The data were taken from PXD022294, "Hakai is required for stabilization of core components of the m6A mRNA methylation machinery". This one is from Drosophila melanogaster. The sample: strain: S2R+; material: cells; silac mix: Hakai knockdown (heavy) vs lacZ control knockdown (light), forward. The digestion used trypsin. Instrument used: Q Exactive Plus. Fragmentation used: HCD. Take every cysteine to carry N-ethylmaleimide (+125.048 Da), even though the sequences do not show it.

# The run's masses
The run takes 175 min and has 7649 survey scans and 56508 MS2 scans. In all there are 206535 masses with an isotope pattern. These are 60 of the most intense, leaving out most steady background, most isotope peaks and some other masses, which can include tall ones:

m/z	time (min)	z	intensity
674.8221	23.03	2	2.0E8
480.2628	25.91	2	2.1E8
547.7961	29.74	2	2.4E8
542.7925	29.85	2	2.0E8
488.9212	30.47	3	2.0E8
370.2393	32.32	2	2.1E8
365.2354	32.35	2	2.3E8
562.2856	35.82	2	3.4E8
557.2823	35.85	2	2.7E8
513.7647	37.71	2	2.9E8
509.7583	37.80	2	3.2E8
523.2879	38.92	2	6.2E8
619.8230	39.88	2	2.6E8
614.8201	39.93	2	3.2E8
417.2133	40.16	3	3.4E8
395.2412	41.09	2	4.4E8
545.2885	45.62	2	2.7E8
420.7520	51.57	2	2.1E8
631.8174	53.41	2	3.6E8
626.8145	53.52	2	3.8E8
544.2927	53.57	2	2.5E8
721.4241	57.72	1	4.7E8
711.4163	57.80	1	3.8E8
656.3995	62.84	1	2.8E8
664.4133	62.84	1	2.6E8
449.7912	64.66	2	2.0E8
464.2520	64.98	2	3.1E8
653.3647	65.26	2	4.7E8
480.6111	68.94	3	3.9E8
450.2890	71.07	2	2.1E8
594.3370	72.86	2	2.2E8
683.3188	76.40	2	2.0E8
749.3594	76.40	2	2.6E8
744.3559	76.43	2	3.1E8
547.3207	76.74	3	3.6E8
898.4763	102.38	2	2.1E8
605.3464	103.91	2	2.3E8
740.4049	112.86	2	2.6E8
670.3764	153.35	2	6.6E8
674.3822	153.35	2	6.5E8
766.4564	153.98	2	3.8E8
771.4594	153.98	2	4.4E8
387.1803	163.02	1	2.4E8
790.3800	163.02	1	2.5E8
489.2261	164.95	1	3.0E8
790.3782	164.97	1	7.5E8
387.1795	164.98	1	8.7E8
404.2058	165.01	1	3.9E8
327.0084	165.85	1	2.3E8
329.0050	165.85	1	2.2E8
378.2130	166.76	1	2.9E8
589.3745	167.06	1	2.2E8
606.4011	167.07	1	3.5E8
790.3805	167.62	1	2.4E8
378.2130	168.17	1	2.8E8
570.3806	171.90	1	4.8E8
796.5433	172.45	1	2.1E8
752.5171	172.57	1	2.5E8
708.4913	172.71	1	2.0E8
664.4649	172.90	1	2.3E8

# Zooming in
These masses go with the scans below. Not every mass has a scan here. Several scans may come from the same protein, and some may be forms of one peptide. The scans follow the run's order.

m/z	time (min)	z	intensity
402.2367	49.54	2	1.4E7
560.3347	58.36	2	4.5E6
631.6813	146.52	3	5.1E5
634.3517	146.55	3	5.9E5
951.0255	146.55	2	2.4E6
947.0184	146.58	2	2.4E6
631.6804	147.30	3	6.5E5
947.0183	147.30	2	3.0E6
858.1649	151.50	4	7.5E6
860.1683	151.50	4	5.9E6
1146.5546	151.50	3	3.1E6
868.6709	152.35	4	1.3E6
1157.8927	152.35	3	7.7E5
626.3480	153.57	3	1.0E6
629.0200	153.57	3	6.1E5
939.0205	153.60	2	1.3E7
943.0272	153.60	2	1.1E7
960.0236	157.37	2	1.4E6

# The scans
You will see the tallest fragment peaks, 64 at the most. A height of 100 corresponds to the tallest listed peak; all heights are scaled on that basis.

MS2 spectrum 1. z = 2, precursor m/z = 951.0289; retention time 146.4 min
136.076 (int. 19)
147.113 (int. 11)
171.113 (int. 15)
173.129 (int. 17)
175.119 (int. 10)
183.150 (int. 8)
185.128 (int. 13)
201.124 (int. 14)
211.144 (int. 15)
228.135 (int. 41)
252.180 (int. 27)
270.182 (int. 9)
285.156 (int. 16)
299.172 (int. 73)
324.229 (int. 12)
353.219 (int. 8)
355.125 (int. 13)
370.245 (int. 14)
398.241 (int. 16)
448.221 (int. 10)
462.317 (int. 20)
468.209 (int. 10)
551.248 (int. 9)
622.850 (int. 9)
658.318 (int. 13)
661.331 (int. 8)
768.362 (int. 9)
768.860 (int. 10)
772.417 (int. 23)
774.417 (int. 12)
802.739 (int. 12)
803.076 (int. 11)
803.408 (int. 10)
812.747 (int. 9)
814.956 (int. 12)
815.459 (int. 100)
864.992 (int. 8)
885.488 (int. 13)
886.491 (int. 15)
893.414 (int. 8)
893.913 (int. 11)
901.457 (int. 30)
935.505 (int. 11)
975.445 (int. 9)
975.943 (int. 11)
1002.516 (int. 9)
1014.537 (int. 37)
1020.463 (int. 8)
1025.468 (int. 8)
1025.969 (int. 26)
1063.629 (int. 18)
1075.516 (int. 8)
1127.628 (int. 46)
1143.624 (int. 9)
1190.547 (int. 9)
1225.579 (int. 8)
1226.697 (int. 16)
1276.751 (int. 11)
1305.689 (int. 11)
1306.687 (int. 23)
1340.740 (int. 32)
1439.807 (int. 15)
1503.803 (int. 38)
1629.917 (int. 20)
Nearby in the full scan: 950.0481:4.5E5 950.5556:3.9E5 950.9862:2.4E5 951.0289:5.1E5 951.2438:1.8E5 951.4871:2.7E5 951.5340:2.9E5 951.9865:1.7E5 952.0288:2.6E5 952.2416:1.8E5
Potential peptides:
1. INAVYNVLLEYM[Oxidation]PLPK[Label:13C(6)15N(2)]	probable, 90%
From: Apoptosis inhibitor 5 homolog (cass, Q9V431)
Interpreted peaks:
136.076 (int. 19) (Y immonium)
147.113 (int. 11) (?)
171.113 (int. 15) (internal AV)
173.129 (int. 17) (?)
175.119 (int. 10) (?)
183.150 (int. 8) (internal PL-28)
185.128 (int. 13) (?)
201.124 (int. 14) (?)
211.144 (int. 15) (internal PL)
228.135 (int. 41) (b2)
252.180 (int. 27) (y2)
270.182 (int. 9) (?)
285.156 (int. 16) (internal NAV)
299.172 (int. 73) (b3)
324.229 (int. 12) (?)
353.219 (int. 8) (?)
355.125 (int. 13) (?)
370.245 (int. 14) (a4)
398.241 (int. 16) (b4)
448.221 (int. 10) (internal NAVY)
462.317 (int. 20) (y4)
468.209 (int. 10) (?)
551.248 (int. 9) (?)
622.850 (int. 9) (?)
658.318 (int. 13) (b6-17)
661.331 (int. 8) (?)
768.362 (int. 9) (?)
768.860 (int. 10) (?)
772.417 (int. 23) (y6)
774.417 (int. 12) (b7)
802.739 (int. 12) (?)
803.076 (int. 11) (?)
803.408 (int. 10) (?)
812.747 (int. 9) (?)
814.956 (int. 12) (?)
815.459 (int. 100) (?)
864.992 (int. 8) (?)
885.488 (int. 13) (?)
886.491 (int. 15) (?)
893.414 (int. 8) (?)
893.913 (int. 11) (?)
901.457 (int. 30) (y7)
935.505 (int. 11) (?)
975.445 (int. 9) (?)
975.943 (int. 11) (?)
1002.516 (int. 9) (?)
1014.537 (int. 37) (y8)
1020.463 (int. 8) (?)
1025.468 (int. 8) (?)
1025.969 (int. 26) (?)
1063.629 (int. 18) (y9-64)
1075.516 (int. 8) (?)
1127.628 (int. 46) (y9)
1143.624 (int. 9) (?)
1190.547 (int. 9) (?)
1225.579 (int. 8) (?)
1226.697 (int. 16) (y10)
1276.751 (int. 11) (?)
1305.689 (int. 11) (?)
1306.687 (int. 23) (?)
1340.740 (int. 32) (y11)
1439.807 (int. 15) (y12-64)
1503.803 (int. 38) (y12)
1629.917 (int. 20) (?)

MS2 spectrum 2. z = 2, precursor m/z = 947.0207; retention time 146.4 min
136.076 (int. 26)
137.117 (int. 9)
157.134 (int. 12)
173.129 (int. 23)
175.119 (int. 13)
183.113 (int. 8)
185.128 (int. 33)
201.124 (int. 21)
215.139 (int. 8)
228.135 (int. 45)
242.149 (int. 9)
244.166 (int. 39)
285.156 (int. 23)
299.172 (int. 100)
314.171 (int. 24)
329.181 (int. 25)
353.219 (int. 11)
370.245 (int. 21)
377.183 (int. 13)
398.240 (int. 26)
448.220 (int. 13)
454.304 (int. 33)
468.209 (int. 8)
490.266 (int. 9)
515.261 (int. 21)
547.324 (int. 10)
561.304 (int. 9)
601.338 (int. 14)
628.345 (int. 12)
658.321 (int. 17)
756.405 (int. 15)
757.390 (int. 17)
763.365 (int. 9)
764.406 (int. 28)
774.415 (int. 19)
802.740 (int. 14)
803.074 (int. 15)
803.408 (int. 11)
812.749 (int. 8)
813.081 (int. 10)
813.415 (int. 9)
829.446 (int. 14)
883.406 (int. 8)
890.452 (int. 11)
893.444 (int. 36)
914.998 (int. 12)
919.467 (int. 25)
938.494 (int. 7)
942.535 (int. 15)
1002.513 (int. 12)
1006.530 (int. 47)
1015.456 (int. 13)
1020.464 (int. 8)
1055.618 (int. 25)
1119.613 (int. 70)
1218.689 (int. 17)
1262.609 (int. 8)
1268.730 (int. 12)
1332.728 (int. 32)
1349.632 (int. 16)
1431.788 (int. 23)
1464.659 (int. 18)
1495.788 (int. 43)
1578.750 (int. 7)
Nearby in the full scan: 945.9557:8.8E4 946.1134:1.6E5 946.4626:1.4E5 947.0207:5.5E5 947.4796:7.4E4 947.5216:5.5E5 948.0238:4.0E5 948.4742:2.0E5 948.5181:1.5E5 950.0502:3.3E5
Against scan 1, this peptide measures about 8.02 Da lighter. Shared peaks include that scan's b2, b3, b4 and b7. Shifted by that mass: scan 1's y2 to 244.166, y4 to 454.304, y6 to 764.406, y7 to 893.444, y8 to 1006.530.
Potential peptides:
1. INAVYNVLLEYM[Oxidation]PLPK	secure, 99%
From: Apoptosis inhibitor 5 homolog (cass, Q9V431)
Interpreted peaks:
136.076 (int. 26) (Y immonium)
137.117 (int. 9) (?)
157.134 (int. 12) (?)
173.129 (int. 23) (?)
175.119 (int. 13) (?)
183.113 (int. 8) (?)
185.128 (int. 33) (?)
201.124 (int. 21) (?)
215.139 (int. 8) (?)
228.135 (int. 45) (b2)
242.149 (int. 9) (?)
244.166 (int. 39) (y2)
285.156 (int. 23) (internal NAV)
299.172 (int. 100) (b3)
314.171 (int. 24) (?)
329.181 (int. 25) (?)
353.219 (int. 11) (?)
370.245 (int. 21) (a4)
377.183 (int. 13) (internal VYN)
398.240 (int. 26) (b4)
448.220 (int. 13) (internal NAVY)
454.304 (int. 33) (y4)
468.209 (int. 8) (?)
490.266 (int. 9) (internal YNVL)
515.261 (int. 21) (?)
547.324 (int. 10) (?)
561.304 (int. 9) (b5)
601.338 (int. 14) (y5)
628.345 (int. 12) (?)
658.321 (int. 17) (b6-17)
756.405 (int. 15) (b7-18)
757.390 (int. 17) (b7-17)
763.365 (int. 9) (?)
764.406 (int. 28) (y6)
774.415 (int. 19) (b7)
802.740 (int. 14) (?)
803.074 (int. 15) (?)
803.408 (int. 11) (?)
812.749 (int. 8) (?)
813.081 (int. 10) (?)
813.415 (int. 9) (?)
829.446 (int. 14) (y7-64)
883.406 (int. 8) (?)
890.452 (int. 11) (?)
893.444 (int. 36) (y7)
914.998 (int. 12) (?)
919.467 (int. 25) (?)
938.494 (int. 7) (p-17^2)
942.535 (int. 15) (y8-64)
1002.513 (int. 12) (?)
1006.530 (int. 47) (y8)
1015.456 (int. 13) (?)
1020.464 (int. 8) (?)
1055.618 (int. 25) (y9-64)
1119.613 (int. 70) (y9)
1218.689 (int. 17) (y10)
1262.609 (int. 8) (?)
1268.730 (int. 12) (y11-64)
1332.728 (int. 32) (y11)
1349.632 (int. 16) (?)
1431.788 (int. 23) (y12-64)
1464.659 (int. 18) (?)
1495.788 (int. 43) (y12)
1578.750 (int. 7) (?)

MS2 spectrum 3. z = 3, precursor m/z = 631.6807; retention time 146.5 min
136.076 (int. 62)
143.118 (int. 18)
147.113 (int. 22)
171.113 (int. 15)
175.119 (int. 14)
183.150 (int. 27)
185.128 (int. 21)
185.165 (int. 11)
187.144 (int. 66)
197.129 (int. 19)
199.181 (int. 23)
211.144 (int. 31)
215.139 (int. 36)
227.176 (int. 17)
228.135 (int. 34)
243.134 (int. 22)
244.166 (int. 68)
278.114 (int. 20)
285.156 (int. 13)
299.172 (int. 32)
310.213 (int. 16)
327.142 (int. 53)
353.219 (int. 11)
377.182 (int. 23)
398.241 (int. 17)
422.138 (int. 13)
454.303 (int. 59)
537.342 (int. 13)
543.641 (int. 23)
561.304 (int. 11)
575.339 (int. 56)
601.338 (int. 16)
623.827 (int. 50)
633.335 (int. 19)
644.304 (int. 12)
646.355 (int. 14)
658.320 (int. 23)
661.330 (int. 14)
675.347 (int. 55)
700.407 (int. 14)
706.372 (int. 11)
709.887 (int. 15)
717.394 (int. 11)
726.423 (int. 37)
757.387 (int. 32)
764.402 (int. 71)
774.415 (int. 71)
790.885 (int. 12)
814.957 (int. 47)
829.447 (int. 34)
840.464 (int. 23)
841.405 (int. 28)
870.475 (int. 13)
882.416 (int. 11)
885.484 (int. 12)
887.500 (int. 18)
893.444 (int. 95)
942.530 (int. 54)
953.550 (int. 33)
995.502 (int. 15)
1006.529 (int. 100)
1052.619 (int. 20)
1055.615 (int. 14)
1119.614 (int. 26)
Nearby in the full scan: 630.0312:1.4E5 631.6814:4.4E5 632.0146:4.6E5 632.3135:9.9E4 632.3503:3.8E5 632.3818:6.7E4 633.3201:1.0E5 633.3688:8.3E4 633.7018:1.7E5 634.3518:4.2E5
Same neutral mass as scan 2, in a different charge state and at about the same time. The peaks in common include scan 2's b7, y2, y4, y5, y6, y7, y8 and y9.
Potential peptides:
1. INAVYNVLLEYM[Oxidation]PLPK	secure, 99%
From: Apoptosis inhibitor 5 homolog (cass, Q9V431)
Interpreted peaks:
136.076 (int. 62) (Y immonium)
143.118 (int. 18) (internal AV-28)
147.113 (int. 22) (y1)
171.113 (int. 15) (internal AV)
175.119 (int. 14) (?)
183.150 (int. 27) (internal PL-28)
185.128 (int. 21) (?)
185.165 (int. 11) (?)
187.144 (int. 66) (?)
197.129 (int. 19) (?)
199.181 (int. 23) (internal LL-28)
211.144 (int. 31) (internal PL)
215.139 (int. 36) (internal LE-28)
227.176 (int. 17) (internal LL)
228.135 (int. 34) (b2)
243.134 (int. 22) (internal LE)
244.166 (int. 68) (y2)
278.114 (int. 20) (internal YN)
285.156 (int. 13) (internal NAV)
299.172 (int. 32) (b3)
310.213 (int. 16) (?)
327.142 (int. 53) (?)
353.219 (int. 11) (?)
377.182 (int. 23) (internal VYN)
398.241 (int. 17) (b4)
422.138 (int. 13) (?)
454.303 (int. 59) (y4)
537.342 (int. 13) (y5-64)
543.641 (int. 23) (?)
561.304 (int. 11) (b5)
575.339 (int. 56) (?)
601.338 (int. 16) (y5)
623.827 (int. 50) (?)
633.335 (int. 19) (?)
644.304 (int. 12) (?)
646.355 (int. 14) (?)
658.320 (int. 23) (b6-17)
661.330 (int. 14) (?)
675.347 (int. 55) (b6)
700.407 (int. 14) (y6-64)
706.372 (int. 11) (?)
709.887 (int. 15) (?)
717.394 (int. 11) (?)
726.423 (int. 37) (?)
757.387 (int. 32) (b7-17)
764.402 (int. 71) (y6)
774.415 (int. 71) (b7)
790.885 (int. 12) (?)
814.957 (int. 47) (?)
829.447 (int. 34) (y7-64)
840.464 (int. 23) (?)
841.405 (int. 28) (?)
870.475 (int. 13) (b8-17)
882.416 (int. 11) (?)
885.484 (int. 12) (?)
887.500 (int. 18) (b8)
893.444 (int. 95) (y7)
942.530 (int. 54) (y8-64)
953.550 (int. 33) (?)
995.502 (int. 15) (?)
1006.529 (int. 100) (y8)
1052.619 (int. 20) (?)
1055.615 (int. 14) (y9-64)
1119.614 (int. 26) (y9)

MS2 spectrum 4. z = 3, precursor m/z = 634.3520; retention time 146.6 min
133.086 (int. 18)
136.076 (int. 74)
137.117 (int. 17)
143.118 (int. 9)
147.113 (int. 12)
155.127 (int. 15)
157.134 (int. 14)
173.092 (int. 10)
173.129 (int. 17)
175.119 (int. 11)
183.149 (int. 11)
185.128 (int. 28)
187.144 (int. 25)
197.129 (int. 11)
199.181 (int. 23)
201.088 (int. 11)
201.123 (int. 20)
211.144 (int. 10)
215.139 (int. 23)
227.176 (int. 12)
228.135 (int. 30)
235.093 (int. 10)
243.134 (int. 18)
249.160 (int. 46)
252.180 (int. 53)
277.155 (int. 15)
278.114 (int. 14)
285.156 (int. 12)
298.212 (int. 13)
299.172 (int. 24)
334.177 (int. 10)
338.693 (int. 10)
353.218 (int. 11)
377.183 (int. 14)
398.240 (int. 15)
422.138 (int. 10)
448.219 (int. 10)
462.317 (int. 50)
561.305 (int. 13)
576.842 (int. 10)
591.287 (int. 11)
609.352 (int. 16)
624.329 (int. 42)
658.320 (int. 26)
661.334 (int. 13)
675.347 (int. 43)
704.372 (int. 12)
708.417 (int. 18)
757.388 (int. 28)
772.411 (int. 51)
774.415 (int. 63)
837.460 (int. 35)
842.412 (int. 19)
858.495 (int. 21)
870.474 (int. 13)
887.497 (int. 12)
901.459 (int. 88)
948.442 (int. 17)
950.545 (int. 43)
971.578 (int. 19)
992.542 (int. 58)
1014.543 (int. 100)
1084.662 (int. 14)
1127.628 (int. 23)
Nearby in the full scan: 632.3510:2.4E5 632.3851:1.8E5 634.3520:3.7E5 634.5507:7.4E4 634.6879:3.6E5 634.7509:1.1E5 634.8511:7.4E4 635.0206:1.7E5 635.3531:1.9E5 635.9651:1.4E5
Same neutral mass as scan 1, in a different charge state and at about the same time. Recurring here: that scan's b4, b7, y2, y4, y6, y7, y8 and y9.
Potential peptides:
1. INAVYNVLLEYM[Oxidation]PLPK[Label:13C(6)15N(2)]	secure, 99%
From: Apoptosis inhibitor 5 homolog (cass, Q9V431)
Interpreted peaks:
133.086 (int. 18) (?)
136.076 (int. 74) (Y immonium)
137.117 (int. 17) (y1-18)
143.118 (int. 9) (?)
147.113 (int. 12) (?)
155.127 (int. 15) (y1)
157.134 (int. 14) (?)
173.092 (int. 10) (?)
173.129 (int. 17) (?)
175.119 (int. 11) (?)
183.149 (int. 11) (internal PL-28)
185.128 (int. 28) (?)
187.144 (int. 25) (?)
197.129 (int. 11) (?)
199.181 (int. 23) (internal LL-28)
201.088 (int. 11) (?)
201.123 (int. 20) (?)
211.144 (int. 10) (internal PL)
215.139 (int. 23) (internal LE-28)
227.176 (int. 12) (internal LL)
228.135 (int. 30) (b2)
235.093 (int. 10) (?)
243.134 (int. 18) (internal LE)
249.160 (int. 46) (?)
252.180 (int. 53) (y2)
277.155 (int. 15) (?)
278.114 (int. 14) (internal YN)
285.156 (int. 12) (internal NAV)
298.212 (int. 13) (?)
299.172 (int. 24) (b3)
334.177 (int. 10) (internal AVY)
338.693 (int. 10) (?)
353.218 (int. 11) (?)
377.183 (int. 14) (internal VYN)
398.240 (int. 15) (b4)
422.138 (int. 10) (?)
448.219 (int. 10) (internal NAVY)
462.317 (int. 50) (y4)
561.305 (int. 13) (b5)
576.842 (int. 10) (?)
591.287 (int. 11) (?)
609.352 (int. 16) (y5)
624.329 (int. 42) (?)
658.320 (int. 26) (b6-17)
661.334 (int. 13) (?)
675.347 (int. 43) (b6)
704.372 (int. 12) (?)
708.417 (int. 18) (y6-64)
757.388 (int. 28) (b7-17)
772.411 (int. 51) (y6)
774.415 (int. 63) (b7)
837.460 (int. 35) (y14^2)
842.412 (int. 19) (?)
858.495 (int. 21) (?)
870.474 (int. 13) (b8-17)
887.497 (int. 12) (b8)
901.459 (int. 88) (y7)
948.442 (int. 17) (?)
950.545 (int. 43) (y8-64)
971.578 (int. 19) (?)
992.542 (int. 58) (?)
1014.543 (int. 100) (y8)
1084.662 (int. 14) (?)
1127.628 (int. 23) (y9)

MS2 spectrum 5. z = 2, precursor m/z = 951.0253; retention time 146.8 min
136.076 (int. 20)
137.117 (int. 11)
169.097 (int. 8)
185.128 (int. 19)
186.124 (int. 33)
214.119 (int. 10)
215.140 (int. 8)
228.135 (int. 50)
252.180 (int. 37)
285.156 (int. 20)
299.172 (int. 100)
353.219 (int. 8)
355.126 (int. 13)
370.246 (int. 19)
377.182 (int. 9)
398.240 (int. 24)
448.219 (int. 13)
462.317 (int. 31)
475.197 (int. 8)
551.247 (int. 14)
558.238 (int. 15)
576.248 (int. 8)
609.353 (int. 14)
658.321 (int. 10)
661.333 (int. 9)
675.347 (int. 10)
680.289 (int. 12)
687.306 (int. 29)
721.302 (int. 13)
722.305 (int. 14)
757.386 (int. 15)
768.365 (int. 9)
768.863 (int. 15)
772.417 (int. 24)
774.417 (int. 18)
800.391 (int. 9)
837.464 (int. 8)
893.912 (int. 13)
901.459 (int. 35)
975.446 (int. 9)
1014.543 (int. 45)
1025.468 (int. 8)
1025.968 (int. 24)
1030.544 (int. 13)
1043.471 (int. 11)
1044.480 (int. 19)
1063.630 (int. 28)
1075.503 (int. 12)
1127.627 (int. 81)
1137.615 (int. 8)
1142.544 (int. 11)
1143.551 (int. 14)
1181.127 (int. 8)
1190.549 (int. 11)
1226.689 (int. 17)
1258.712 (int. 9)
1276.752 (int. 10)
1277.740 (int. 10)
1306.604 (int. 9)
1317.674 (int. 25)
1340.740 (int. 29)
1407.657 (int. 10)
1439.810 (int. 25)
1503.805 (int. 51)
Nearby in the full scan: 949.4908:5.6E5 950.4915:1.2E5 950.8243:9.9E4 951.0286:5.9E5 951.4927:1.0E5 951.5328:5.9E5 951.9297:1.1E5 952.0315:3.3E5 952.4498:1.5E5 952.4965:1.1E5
Same neutral mass as scan 4, in a different charge state and at about the same time. Recurring here: scan 4's y2, y4, y5, y6, y7, y8, y9 and y14^2.
Potential peptides:
1. INAVYNVLLEYM[Oxidation]PLPK[Label:13C(6)15N(2)]	secure, 99%
From: Apoptosis inhibitor 5 homolog (cass, Q9V431)
Interpreted peaks:
136.076 (int. 20) (Y immonium)
137.117 (int. 11) (y1-18)
169.097 (int. 8) (?)
185.128 (int. 19) (?)
186.124 (int. 33) (internal NV-28)
214.119 (int. 10) (internal NV)
215.140 (int. 8) (?)
228.135 (int. 50) (b2)
252.180 (int. 37) (y2)
285.156 (int. 20) (internal NAV)
299.172 (int. 100) (b3)
353.219 (int. 8) (?)
355.126 (int. 13) (?)
370.246 (int. 19) (a4)
377.182 (int. 9) (internal VYN)
398.240 (int. 24) (b4)
448.219 (int. 13) (internal NAVY)
462.317 (int. 31) (y4)
475.197 (int. 8) (?)
551.247 (int. 14) (?)
558.238 (int. 15) (?)
576.248 (int. 8) (?)
609.353 (int. 14) (y5)
658.321 (int. 10) (b6-17)
661.333 (int. 9) (?)
675.347 (int. 10) (b6)
680.289 (int. 12) (?)
687.306 (int. 29) (?)
721.302 (int. 13) (?)
722.305 (int. 14) (?)
757.386 (int. 15) (b7-17)
768.365 (int. 9) (?)
768.863 (int. 15) (?)
772.417 (int. 24) (y6)
774.417 (int. 18) (b7)
800.391 (int. 9) (?)
837.464 (int. 8) (y14^2)
893.912 (int. 13) (?)
901.459 (int. 35) (y7)
975.446 (int. 9) (?)
1014.543 (int. 45) (y8)
1025.468 (int. 8) (?)
1025.968 (int. 24) (?)
1030.544 (int. 13) (?)
1043.471 (int. 11) (?)
1044.480 (int. 19) (?)
1063.630 (int. 28) (y9-64)
1075.503 (int. 12) (?)
1127.627 (int. 81) (y9)
1137.615 (int. 8) (?)
1142.544 (int. 11) (?)
1143.551 (int. 14) (?)
1181.127 (int. 8) (?)
1190.549 (int. 11) (?)
1226.689 (int. 17) (y10)
1258.712 (int. 9) (?)
1276.752 (int. 10) (?)
1277.740 (int. 10) (?)
1306.604 (int. 9) (?)
1317.674 (int. 25) (?)
1340.740 (int. 29) (y11)
1407.657 (int. 10) (?)
1439.810 (int. 25) (y12-64)
1503.805 (int. 51) (y12)

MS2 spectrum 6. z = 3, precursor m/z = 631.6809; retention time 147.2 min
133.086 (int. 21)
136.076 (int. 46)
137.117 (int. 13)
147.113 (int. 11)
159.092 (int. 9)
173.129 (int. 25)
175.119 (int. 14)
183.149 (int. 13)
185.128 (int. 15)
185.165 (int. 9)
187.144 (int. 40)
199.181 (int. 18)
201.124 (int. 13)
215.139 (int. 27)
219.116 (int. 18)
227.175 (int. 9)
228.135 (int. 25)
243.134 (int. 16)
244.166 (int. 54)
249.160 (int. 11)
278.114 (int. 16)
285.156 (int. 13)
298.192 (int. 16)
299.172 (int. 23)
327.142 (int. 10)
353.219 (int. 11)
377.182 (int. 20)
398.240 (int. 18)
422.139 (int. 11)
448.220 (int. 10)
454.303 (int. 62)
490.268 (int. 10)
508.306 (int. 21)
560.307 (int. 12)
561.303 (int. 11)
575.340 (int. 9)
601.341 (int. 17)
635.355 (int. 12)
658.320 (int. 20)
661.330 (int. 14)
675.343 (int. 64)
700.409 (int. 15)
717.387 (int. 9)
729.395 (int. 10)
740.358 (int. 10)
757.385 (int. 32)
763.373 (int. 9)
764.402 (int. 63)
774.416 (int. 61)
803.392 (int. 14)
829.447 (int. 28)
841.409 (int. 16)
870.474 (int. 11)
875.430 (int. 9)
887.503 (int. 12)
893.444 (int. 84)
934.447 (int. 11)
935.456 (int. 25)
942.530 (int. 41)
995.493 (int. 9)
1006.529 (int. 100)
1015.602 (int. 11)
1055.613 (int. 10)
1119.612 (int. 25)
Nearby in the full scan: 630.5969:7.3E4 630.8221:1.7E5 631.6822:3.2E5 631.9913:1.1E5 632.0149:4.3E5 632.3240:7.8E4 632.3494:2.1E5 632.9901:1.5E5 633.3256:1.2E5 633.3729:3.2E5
The same precursor as scan 3. Shared peaks include scan 3's y1, y2, y4, y5, y6, y7, y8 and y9.
Potential peptides:
1. INAVYNVLLEYM[Oxidation]PLPK	secure, 99%
From: Apoptosis inhibitor 5 homolog (cass, Q9V431)
Interpreted peaks:
133.086 (int. 21) (?)
136.076 (int. 46) (Y immonium)
137.117 (int. 13) (?)
147.113 (int. 11) (y1)
159.092 (int. 9) (?)
173.129 (int. 25) (?)
175.119 (int. 14) (?)
183.149 (int. 13) (?)
185.128 (int. 15) (?)
185.165 (int. 9) (?)
187.144 (int. 40) (?)
199.181 (int. 18) (internal LL-28)
201.124 (int. 13) (?)
215.139 (int. 27) (internal LE-28)
219.116 (int. 18) (?)
227.175 (int. 9) (internal LL)
228.135 (int. 25) (b2)
243.134 (int. 16) (internal LE)
244.166 (int. 54) (y2)
249.160 (int. 11) (?)
278.114 (int. 16) (internal YN)
285.156 (int. 13) (internal NAV)
298.192 (int. 16) (?)
299.172 (int. 23) (b3)
327.142 (int. 10) (?)
353.219 (int. 11) (?)
377.182 (int. 20) (internal VYN)
398.240 (int. 18) (b4)
422.139 (int. 11) (?)
448.220 (int. 10) (internal NAVY)
454.303 (int. 62) (y4)
490.268 (int. 10) (internal YNVL)
508.306 (int. 21) (?)
560.307 (int. 12) (y9^2)
561.303 (int. 11) (b5)
575.340 (int. 9) (?)
601.341 (int. 17) (y5)
635.355 (int. 12) (?)
658.320 (int. 20) (b6-17)
661.330 (int. 14) (?)
675.343 (int. 64) (b6)
700.409 (int. 15) (y6-64)
717.387 (int. 9) (?)
729.395 (int. 10) (?)
740.358 (int. 10) (?)
757.385 (int. 32) (b7-17)
763.373 (int. 9) (?)
764.402 (int. 63) (y6)
774.416 (int. 61) (b7)
803.392 (int. 14) (?)
829.447 (int. 28) (y7-64)
841.409 (int. 16) (?)
870.474 (int. 11) (b8-17)
875.430 (int. 9) (y7-18)
887.503 (int. 12) (b8)
893.444 (int. 84) (y7)
934.447 (int. 11) (?)
935.456 (int. 25) (?)
942.530 (int. 41) (y8-64)
995.493 (int. 9) (?)
1006.529 (int. 100) (y8)
1015.602 (int. 11) (?)
1055.613 (int. 10) (y9-64)
1119.612 (int. 25) (y9)

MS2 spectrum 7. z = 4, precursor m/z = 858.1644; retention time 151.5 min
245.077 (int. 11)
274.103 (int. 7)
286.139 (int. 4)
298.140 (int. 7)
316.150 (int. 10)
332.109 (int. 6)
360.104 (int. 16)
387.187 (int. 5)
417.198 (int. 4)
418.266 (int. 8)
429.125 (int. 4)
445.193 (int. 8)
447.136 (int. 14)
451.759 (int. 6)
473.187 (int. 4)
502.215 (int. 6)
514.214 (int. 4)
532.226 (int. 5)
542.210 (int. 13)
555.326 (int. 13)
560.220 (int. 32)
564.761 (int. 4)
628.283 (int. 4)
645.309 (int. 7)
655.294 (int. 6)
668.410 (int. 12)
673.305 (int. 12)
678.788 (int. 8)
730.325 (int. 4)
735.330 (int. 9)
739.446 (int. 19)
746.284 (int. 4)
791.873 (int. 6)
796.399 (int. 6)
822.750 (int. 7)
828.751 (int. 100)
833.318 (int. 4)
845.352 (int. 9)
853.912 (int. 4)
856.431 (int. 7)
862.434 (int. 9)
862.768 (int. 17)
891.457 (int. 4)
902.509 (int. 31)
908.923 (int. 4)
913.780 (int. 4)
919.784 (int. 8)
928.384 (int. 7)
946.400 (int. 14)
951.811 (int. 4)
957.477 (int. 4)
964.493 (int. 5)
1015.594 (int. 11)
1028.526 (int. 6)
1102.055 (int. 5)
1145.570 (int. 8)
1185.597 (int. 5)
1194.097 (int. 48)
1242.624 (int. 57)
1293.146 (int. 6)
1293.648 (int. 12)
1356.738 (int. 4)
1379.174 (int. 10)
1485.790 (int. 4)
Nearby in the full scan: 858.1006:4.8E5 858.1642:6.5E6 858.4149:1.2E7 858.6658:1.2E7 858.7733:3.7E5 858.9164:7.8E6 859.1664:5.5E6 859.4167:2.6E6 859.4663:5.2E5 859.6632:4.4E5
Potential peptides:
1. LSDEDLGDTPPSFQFSHAECLLYALHTLGK	secure, 99%
From: Apoptosis inhibitor 5 homolog (cass, Q9V431)
Interpreted peaks:
245.077 (int. 11) (internal DE)
274.103 (int. 7) (internal GDT)
286.139 (int. 4) (internal DLG)
298.140 (int. 7) (b3-18)
316.150 (int. 10) (b3)
332.109 (int. 6) (internal SDE)
360.104 (int. 16) (internal DED)
387.187 (int. 5) (internal LGDT)
417.198 (int. 4) (a4)
418.266 (int. 8) (y4)
429.125 (int. 4) (?)
445.193 (int. 8) (b4)
447.136 (int. 14) (internal SDED)
451.759 (int. 6) (y8^2)
473.187 (int. 4) (internal DEDL)
502.215 (int. 6) (?)
514.214 (int. 4) (?)
532.226 (int. 5) (a5)
542.210 (int. 13) (b5-18)
555.326 (int. 13) (y5)
560.220 (int. 32) (b5)
564.761 (int. 4) (?)
628.283 (int. 4) (?)
645.309 (int. 7) (a6)
655.294 (int. 6) (b6-18)
668.410 (int. 12) (y6)
673.305 (int. 12) (b6)
678.788 (int. 8) (?)
730.325 (int. 4) (b7)
735.330 (int. 9) (?)
739.446 (int. 19) (y7)
746.284 (int. 4) (?)
791.873 (int. 6) (?)
796.399 (int. 6) (y20^3)
822.750 (int. 7) (?)
828.751 (int. 100) (y21^3)
833.318 (int. 4) (?)
845.352 (int. 9) (b8)
853.912 (int. 4) (p-17^4)
856.431 (int. 7) (?)
862.434 (int. 9) (y22^3)
862.768 (int. 17) (y22^3 13C)
891.457 (int. 4) (?)
902.509 (int. 31) (y8)
908.923 (int. 4) (?)
913.780 (int. 4) (?)
919.784 (int. 8) (y24^3)
928.384 (int. 7) (b9-18)
946.400 (int. 14) (b9)
951.811 (int. 4) (?)
957.477 (int. 4) (y25^3)
964.493 (int. 5) (y16^2)
1015.594 (int. 11) (y9)
1028.526 (int. 6) (y17^2)
1102.055 (int. 5) (y18^2)
1145.570 (int. 8) (y19^2)
1185.597 (int. 5) (?)
1194.097 (int. 48) (y20^2)
1242.624 (int. 57) (y21^2)
1293.146 (int. 6) (y22^2)
1293.648 (int. 12) (y22^2 13C)
1356.738 (int. 4) (y11)
1379.174 (int. 10) (y24^2)
1485.790 (int. 4) (y12)

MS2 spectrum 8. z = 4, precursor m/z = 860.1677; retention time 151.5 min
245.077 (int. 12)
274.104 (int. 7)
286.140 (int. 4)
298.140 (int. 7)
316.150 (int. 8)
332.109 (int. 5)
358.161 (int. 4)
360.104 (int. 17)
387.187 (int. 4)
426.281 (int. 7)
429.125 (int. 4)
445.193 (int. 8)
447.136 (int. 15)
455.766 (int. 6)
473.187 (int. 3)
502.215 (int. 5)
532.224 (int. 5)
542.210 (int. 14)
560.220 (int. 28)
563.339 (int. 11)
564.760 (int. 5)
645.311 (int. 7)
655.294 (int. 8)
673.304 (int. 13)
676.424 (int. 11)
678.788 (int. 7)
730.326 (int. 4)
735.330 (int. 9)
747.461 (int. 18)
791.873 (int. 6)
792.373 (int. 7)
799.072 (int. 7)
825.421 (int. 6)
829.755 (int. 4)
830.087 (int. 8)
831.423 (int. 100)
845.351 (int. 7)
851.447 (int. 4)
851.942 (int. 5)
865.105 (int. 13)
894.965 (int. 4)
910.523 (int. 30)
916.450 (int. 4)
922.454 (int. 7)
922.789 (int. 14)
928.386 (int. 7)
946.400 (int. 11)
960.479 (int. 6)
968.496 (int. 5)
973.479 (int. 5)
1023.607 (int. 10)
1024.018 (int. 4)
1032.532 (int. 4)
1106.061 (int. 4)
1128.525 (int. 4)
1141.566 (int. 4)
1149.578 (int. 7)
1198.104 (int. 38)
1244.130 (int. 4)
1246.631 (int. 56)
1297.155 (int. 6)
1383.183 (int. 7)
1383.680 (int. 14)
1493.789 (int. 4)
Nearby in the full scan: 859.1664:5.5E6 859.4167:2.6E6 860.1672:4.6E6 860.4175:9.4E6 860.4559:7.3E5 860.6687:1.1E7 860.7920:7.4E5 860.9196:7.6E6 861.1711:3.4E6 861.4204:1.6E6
Against scan 7, this peptide measures about 8.01 Da heavier. Shared peaks include scan 7's b3, b4, b5, b6, b7, b8 and b9. Shifted by that mass: scan 7's y4 to 426.281, y5 to 563.339, y6 to 676.424, y7 to 747.461, y8 to 910.523.
Potential peptides:
1. LSDEDLGDTPPSFQFSHAECLLYALHTLGK[Label:13C(6)15N(2)]	secure, 99%
From: Apoptosis inhibitor 5 homolog (cass, Q9V431)
Interpreted peaks:
245.077 (int. 12) (internal DE)
274.104 (int. 7) (internal GDT)
286.140 (int. 4) (internal DLG)
298.140 (int. 7) (b3-18)
316.150 (int. 8) (b3)
332.109 (int. 5) (internal SDE)
358.161 (int. 4) (internal EDL)
360.104 (int. 17) (internal DED)
387.187 (int. 4) (internal LGDT)
426.281 (int. 7) (y4)
429.125 (int. 4) (?)
445.193 (int. 8) (b4)
447.136 (int. 15) (internal SDED)
455.766 (int. 6) (y8^2)
473.187 (int. 3) (internal DEDL)
502.215 (int. 5) (?)
532.224 (int. 5) (a5)
542.210 (int. 14) (b5-18)
560.220 (int. 28) (b5)
563.339 (int. 11) (y5)
564.760 (int. 5) (?)
645.311 (int. 7) (a6)
655.294 (int. 8) (b6-18)
673.304 (int. 13) (b6)
676.424 (int. 11) (y6)
678.788 (int. 7) (?)
730.326 (int. 4) (b7)
735.330 (int. 9) (?)
747.461 (int. 18) (y7)
791.873 (int. 6) (?)
792.373 (int. 7) (?)
799.072 (int. 7) (y20^3)
825.421 (int. 6) (?)
829.755 (int. 4) (?)
830.087 (int. 8) (?)
831.423 (int. 100) (y21^3)
845.351 (int. 7) (b8)
851.447 (int. 4) (y14^2)
851.942 (int. 5) (y14^2 13C)
865.105 (int. 13) (y22^3)
894.965 (int. 4) (y15^2)
910.523 (int. 30) (y8)
916.450 (int. 4) (?)
922.454 (int. 7) (y24^3)
922.789 (int. 14) (y24^3 13C)
928.386 (int. 7) (b9-18)
946.400 (int. 11) (b9)
960.479 (int. 6) (?)
968.496 (int. 5) (y16^2)
973.479 (int. 5) (?)
1023.607 (int. 10) (y9)
1024.018 (int. 4) (y17-17^2)
1032.532 (int. 4) (y17^2)
1106.061 (int. 4) (y18^2)
1128.525 (int. 4) (?)
1141.566 (int. 4) (?)
1149.578 (int. 7) (y19^2)
1198.104 (int. 38) (y20^2)
1244.130 (int. 4) (?)
1246.631 (int. 56) (y21^2)
1297.155 (int. 6) (y22^2)
1383.183 (int. 7) (y24^2)
1383.680 (int. 14) (y24^2 13C)
1493.789 (int. 4) (y12)

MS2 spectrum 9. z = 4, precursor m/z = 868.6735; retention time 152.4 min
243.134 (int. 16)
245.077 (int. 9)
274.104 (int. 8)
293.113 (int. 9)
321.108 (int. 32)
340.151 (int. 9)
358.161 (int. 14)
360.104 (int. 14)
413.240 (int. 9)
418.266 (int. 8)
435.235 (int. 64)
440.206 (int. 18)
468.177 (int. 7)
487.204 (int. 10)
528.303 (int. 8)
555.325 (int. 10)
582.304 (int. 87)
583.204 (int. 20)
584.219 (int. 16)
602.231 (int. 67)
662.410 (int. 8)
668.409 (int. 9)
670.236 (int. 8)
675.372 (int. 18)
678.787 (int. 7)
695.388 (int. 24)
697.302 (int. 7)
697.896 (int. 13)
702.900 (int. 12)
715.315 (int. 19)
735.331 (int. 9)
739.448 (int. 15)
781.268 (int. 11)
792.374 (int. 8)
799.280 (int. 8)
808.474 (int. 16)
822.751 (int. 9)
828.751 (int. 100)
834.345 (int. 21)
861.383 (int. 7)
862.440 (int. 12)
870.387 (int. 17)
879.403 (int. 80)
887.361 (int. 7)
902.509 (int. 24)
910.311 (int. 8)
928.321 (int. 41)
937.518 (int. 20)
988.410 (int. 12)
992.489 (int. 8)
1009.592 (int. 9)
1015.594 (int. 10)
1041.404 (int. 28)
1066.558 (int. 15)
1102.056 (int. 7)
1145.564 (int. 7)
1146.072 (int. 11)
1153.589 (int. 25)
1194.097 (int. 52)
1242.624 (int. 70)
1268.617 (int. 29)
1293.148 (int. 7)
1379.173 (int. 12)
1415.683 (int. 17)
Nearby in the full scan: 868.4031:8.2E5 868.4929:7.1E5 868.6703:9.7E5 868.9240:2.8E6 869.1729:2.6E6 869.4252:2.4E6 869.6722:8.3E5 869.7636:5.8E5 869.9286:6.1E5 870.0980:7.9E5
Relative to scan 7, the neutral mass is about 42.04 Da heavier. Shared peaks include scan 7's y18^2, y19^2, y20^2, y21^2, y21^3, y22^2, y22^3 and y24^2.
Potential peptides:
1. [Acetyl]-LSDEDLGDTPPSFQFSHAECLLYALHTLGK	probable, 85%
From: Apoptosis inhibitor 5 homolog (cass, Q9V431)
Interpreted peaks:
243.134 (int. 16) (b2)
245.077 (int. 9) (internal DE)
274.104 (int. 8) (internal GDT)
293.113 (int. 9) (?)
321.108 (int. 32) (?)
340.151 (int. 9) (b3-18)
358.161 (int. 14) (b3)
360.104 (int. 14) (internal DED)
413.240 (int. 9) (?)
418.266 (int. 8) (y4)
435.235 (int. 64) (?)
440.206 (int. 18) (?)
468.177 (int. 7) (?)
487.204 (int. 10) (b4)
528.303 (int. 8) (?)
555.325 (int. 10) (y5)
582.304 (int. 87) (?)
583.204 (int. 20) (?)
584.219 (int. 16) (b5-18)
602.231 (int. 67) (b5)
662.410 (int. 8) (?)
668.409 (int. 9) (y6)
670.236 (int. 8) (?)
675.372 (int. 18) (?)
678.787 (int. 7) (?)
695.388 (int. 24) (?)
697.302 (int. 7) (b6-18)
697.896 (int. 13) (?)
702.900 (int. 12) (?)
715.315 (int. 19) (b6)
735.331 (int. 9) (?)
739.448 (int. 15) (y7)
781.268 (int. 11) (?)
792.374 (int. 8) (?)
799.280 (int. 8) (?)
808.474 (int. 16) (?)
822.751 (int. 9) (?)
828.751 (int. 100) (y21^3)
834.345 (int. 21) (?)
861.383 (int. 7) (?)
862.440 (int. 12) (y22^3)
870.387 (int. 17) (?)
879.403 (int. 80) (?)
887.361 (int. 7) (b8)
902.509 (int. 24) (y8)
910.311 (int. 8) (?)
928.321 (int. 41) (?)
937.518 (int. 20) (?)
988.410 (int. 12) (b9)
992.489 (int. 8) (?)
1009.592 (int. 9) (?)
1015.594 (int. 10) (y9)
1041.404 (int. 28) (?)
1066.558 (int. 15) (?)
1102.056 (int. 7) (y18^2)
1145.564 (int. 7) (y19^2)
1146.072 (int. 11) (y19^2 13C)
1153.589 (int. 25) (?)
1194.097 (int. 52) (y20^2)
1242.624 (int. 70) (y21^2)
1268.617 (int. 29) (?)
1293.148 (int. 7) (y22^2)
1379.173 (int. 12) (y24^2)
1415.683 (int. 17) (?)

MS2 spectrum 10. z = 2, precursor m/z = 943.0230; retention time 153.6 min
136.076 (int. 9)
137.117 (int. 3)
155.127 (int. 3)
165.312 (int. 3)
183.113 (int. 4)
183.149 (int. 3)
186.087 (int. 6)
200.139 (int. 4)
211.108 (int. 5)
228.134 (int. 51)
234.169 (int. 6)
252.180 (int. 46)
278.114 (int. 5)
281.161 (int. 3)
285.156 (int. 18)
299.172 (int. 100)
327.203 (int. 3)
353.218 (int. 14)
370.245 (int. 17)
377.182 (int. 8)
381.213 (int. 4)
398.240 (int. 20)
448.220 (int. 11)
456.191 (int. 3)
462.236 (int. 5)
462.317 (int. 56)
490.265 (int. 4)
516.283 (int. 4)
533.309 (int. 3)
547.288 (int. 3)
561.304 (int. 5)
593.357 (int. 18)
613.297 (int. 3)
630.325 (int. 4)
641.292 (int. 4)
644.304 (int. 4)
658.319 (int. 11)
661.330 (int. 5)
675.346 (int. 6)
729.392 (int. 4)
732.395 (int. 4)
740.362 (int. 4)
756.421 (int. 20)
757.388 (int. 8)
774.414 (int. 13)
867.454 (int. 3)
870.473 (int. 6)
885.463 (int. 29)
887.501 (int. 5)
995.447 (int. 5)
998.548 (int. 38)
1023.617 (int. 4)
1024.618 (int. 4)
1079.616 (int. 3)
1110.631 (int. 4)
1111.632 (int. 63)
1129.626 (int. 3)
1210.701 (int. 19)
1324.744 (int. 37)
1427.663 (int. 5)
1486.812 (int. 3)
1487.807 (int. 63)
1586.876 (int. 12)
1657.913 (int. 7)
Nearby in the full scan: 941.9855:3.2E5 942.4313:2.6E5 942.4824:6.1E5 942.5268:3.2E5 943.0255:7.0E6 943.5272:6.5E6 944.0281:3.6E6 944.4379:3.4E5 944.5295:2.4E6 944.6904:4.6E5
Compared with scan 4, this peptide measures about 16.00 Da lighter. Recurring here: scan 4's b4, b5, b6, b7, b8, y1, y2 and y4. Shifted by that mass: scan 4's y5 to 593.357, y6 to 756.421, y7 to 885.463, y8 to 998.548, y9 to 1111.632.
Potential peptides:
1. INAVYNVLLEYMPLPK[Label:13C(6)15N(2)]	secure, 99%
From: Apoptosis inhibitor 5 homolog (cass, Q9V431)
Interpreted peaks:
136.076 (int. 9) (Y immonium)
137.117 (int. 3) (y1-18)
155.127 (int. 3) (y1)
165.312 (int. 3) (?)
183.113 (int. 4) (?)
183.149 (int. 3) (?)
186.087 (int. 6) (internal NA)
200.139 (int. 4) (a2)
211.108 (int. 5) (b2-17)
228.134 (int. 51) (b2)
234.169 (int. 6) (y2-18)
252.180 (int. 46) (y2)
278.114 (int. 5) (internal YN)
281.161 (int. 3) (b3-18)
285.156 (int. 18) (internal NAV)
299.172 (int. 100) (b3)
327.203 (int. 3) (internal NVL)
353.218 (int. 14) (?)
370.245 (int. 17) (a4)
377.182 (int. 8) (internal VYN)
381.213 (int. 4) (b4-17)
398.240 (int. 20) (b4)
448.220 (int. 11) (internal NAVY)
456.191 (int. 3) (?)
462.236 (int. 5) (?)
462.317 (int. 56) (y4)
490.265 (int. 4) (internal YNVL)
516.283 (int. 4) (?)
533.309 (int. 3) (a5)
547.288 (int. 3) (?)
561.304 (int. 5) (b5)
593.357 (int. 18) (y5)
613.297 (int. 3) (?)
630.325 (int. 4) (?)
641.292 (int. 4) (?)
644.304 (int. 4) (?)
658.319 (int. 11) (b6-17)
661.330 (int. 5) (?)
675.346 (int. 6) (b6)
729.392 (int. 4) (?)
732.395 (int. 4) (?)
740.362 (int. 4) (?)
756.421 (int. 20) (y6)
757.388 (int. 8) (b7-17)
774.414 (int. 13) (b7)
867.454 (int. 3) (y7-18)
870.473 (int. 6) (b8-17)
885.463 (int. 29) (y7)
887.501 (int. 5) (b8)
995.447 (int. 5) (?)
998.548 (int. 38) (y8)
1023.617 (int. 4) (?)
1024.618 (int. 4) (?)
1079.616 (int. 3) (?)
1110.631 (int. 4) (?)
1111.632 (int. 63) (y9)
1129.626 (int. 3) (b10)
1210.701 (int. 19) (y10)
1324.744 (int. 37) (y11)
1427.663 (int. 5) (?)
1486.812 (int. 3) (?)
1487.807 (int. 63) (y12)
1586.876 (int. 12) (y13)
1657.913 (int. 7) (y14)

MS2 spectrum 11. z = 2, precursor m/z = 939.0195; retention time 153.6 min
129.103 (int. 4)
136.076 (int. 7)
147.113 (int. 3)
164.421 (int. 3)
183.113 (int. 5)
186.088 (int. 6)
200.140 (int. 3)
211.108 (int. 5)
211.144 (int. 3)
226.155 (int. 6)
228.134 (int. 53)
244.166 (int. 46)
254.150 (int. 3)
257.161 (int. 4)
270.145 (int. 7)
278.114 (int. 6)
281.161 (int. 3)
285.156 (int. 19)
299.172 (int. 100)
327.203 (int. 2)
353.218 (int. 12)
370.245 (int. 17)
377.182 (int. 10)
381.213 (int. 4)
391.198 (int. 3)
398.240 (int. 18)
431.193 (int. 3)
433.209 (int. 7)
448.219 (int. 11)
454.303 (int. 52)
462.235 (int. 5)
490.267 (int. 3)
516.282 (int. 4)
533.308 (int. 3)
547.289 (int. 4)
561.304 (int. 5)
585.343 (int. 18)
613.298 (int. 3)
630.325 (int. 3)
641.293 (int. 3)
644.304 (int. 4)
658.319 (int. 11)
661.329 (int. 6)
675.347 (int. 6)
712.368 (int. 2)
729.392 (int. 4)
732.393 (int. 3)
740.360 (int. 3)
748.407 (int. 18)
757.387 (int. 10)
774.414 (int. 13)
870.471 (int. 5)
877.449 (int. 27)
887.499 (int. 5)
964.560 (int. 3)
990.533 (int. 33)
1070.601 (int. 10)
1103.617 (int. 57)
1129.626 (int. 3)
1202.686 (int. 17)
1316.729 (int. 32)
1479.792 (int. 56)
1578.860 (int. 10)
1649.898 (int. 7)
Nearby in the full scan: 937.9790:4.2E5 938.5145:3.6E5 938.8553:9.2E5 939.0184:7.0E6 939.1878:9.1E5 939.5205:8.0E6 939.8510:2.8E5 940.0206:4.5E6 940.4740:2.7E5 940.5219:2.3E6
Relative to scan 10, the neutral mass is about 8.01 Da lighter. The peaks in common include scan 10's b2, b3, b4, b5, b6, b7, b8 and b10. Shifted by that mass: that scan's y2 to 244.166, y4 to 454.303, y5 to 585.343, y6 to 748.407, y7 to 877.449.
Potential peptides:
1. INAVYNVLLEYMPLPK	secure, 99%
From: Apoptosis inhibitor 5 homolog (cass, Q9V431)
Interpreted peaks:
129.103 (int. 4) (y1-18)
136.076 (int. 7) (Y immonium)
147.113 (int. 3) (y1)
164.421 (int. 3) (?)
183.113 (int. 5) (?)
186.088 (int. 6) (internal NA)
200.140 (int. 3) (a2)
211.108 (int. 5) (b2-17)
211.144 (int. 3) (internal PL)
226.155 (int. 6) (y2-18)
228.134 (int. 53) (b2)
244.166 (int. 46) (y2)
254.150 (int. 3) (?)
257.161 (int. 4) (?)
270.145 (int. 7) (?)
278.114 (int. 6) (internal YN)
281.161 (int. 3) (b3-18)
285.156 (int. 19) (internal NAV)
299.172 (int. 100) (b3)
327.203 (int. 2) (internal NVL)
353.218 (int. 12) (?)
370.245 (int. 17) (a4)
377.182 (int. 10) (internal VYN)
381.213 (int. 4) (b4-17)
391.198 (int. 3) (?)
398.240 (int. 18) (b4)
431.193 (int. 3) (?)
433.209 (int. 7) (?)
448.219 (int. 11) (internal NAVY)
454.303 (int. 52) (y4)
462.235 (int. 5) (?)
490.267 (int. 3) (internal YNVL)
516.282 (int. 4) (?)
533.308 (int. 3) (a5)
547.289 (int. 4) (?)
561.304 (int. 5) (b5)
585.343 (int. 18) (y5)
613.298 (int. 3) (?)
630.325 (int. 3) (?)
641.293 (int. 3) (?)
644.304 (int. 4) (?)
658.319 (int. 11) (b6-17)
661.329 (int. 6) (?)
675.347 (int. 6) (b6)
712.368 (int. 2) (?)
729.392 (int. 4) (?)
732.393 (int. 3) (?)
740.360 (int. 3) (?)
748.407 (int. 18) (y6)
757.387 (int. 10) (b7-17)
774.414 (int. 13) (b7)
870.471 (int. 5) (b8-17)
877.449 (int. 27) (y7)
887.499 (int. 5) (b8)
964.560 (int. 3) (?)
990.533 (int. 33) (y8)
1070.601 (int. 10) (?)
1103.617 (int. 57) (y9)
1129.626 (int. 3) (b10)
1202.686 (int. 17) (y10)
1316.729 (int. 32) (y11)
1479.792 (int. 56) (y12)
1578.860 (int. 10) (y13)
1649.898 (int. 7) (y14)

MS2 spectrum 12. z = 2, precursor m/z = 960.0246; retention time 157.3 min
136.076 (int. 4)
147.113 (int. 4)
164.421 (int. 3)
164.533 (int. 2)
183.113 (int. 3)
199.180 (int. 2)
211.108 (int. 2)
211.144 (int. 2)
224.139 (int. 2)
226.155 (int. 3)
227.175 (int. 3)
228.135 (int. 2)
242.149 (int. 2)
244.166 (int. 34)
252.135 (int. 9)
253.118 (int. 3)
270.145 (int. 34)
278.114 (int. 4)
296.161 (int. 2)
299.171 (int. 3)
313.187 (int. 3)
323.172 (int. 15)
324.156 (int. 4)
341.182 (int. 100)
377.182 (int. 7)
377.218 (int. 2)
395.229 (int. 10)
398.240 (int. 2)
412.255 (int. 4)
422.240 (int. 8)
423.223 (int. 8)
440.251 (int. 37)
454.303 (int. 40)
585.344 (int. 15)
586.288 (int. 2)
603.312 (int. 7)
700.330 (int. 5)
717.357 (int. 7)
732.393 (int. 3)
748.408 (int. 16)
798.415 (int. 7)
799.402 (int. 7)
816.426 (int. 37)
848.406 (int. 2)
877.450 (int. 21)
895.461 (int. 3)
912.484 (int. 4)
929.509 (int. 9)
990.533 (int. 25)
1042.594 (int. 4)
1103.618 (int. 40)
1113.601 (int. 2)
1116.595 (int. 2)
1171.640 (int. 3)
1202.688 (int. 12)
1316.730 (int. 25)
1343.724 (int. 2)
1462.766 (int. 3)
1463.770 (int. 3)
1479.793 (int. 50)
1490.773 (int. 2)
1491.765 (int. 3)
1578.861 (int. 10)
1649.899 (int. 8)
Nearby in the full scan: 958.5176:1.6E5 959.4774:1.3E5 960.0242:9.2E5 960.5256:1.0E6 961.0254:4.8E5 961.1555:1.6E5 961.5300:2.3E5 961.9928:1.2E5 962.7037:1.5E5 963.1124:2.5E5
Potential peptides: none found

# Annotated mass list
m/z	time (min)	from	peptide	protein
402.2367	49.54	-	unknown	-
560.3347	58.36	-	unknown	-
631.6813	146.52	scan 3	INAVYNVLLEYM[Oxidation]PLPK	cass
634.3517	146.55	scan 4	INAVYNVLLEYM[Oxidation]PLPK[Label:13C(6)15N(2)]	cass
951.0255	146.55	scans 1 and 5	INAVYNVLLEYM[Oxidation]PLPK[Label:13C(6)15N(2)]	cass
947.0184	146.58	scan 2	INAVYNVLLEYM[Oxidation]PLPK	cass
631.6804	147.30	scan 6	INAVYNVLLEYM[Oxidation]PLPK	cass
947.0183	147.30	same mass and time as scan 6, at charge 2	INAVYNVLLEYM[Oxidation]PLPK	cass
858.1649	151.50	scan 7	LSDEDLGDTPPSFQFSHAECLLYALHTLGK	cass
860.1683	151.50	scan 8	LSDEDLGDTPPSFQFSHAECLLYALHTLGK[Label:13C(6)15N(2)]	cass
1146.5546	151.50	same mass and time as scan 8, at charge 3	LSDEDLGDTPPSFQFSHAECLLYALHTLGK[Label:13C(6)15N(2)]	cass
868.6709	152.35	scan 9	[Acetyl]-LSDEDLGDTPPSFQFSHAECLLYALHTLGK	cass
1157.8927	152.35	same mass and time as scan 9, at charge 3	[Acetyl]-LSDEDLGDTPPSFQFSHAECLLYALHTLGK	cass
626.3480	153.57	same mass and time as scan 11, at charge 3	INAVYNVLLEYMPLPK	cass
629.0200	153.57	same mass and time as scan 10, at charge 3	INAVYNVLLEYMPLPK[Label:13C(6)15N(2)]	cass
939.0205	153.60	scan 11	INAVYNVLLEYMPLPK	cass
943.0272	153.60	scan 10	INAVYNVLLEYMPLPK[Label:13C(6)15N(2)]	cass
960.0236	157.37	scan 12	unknown	-

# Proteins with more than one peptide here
- Scans 1, 2, 3, 4, 5, 6, 7, 8, 9, 10 and 11: 2 peptides of Apoptosis inhibitor 5 homolog (cass, Q9V431). These scans cover residues 314-359 of its 536 residues.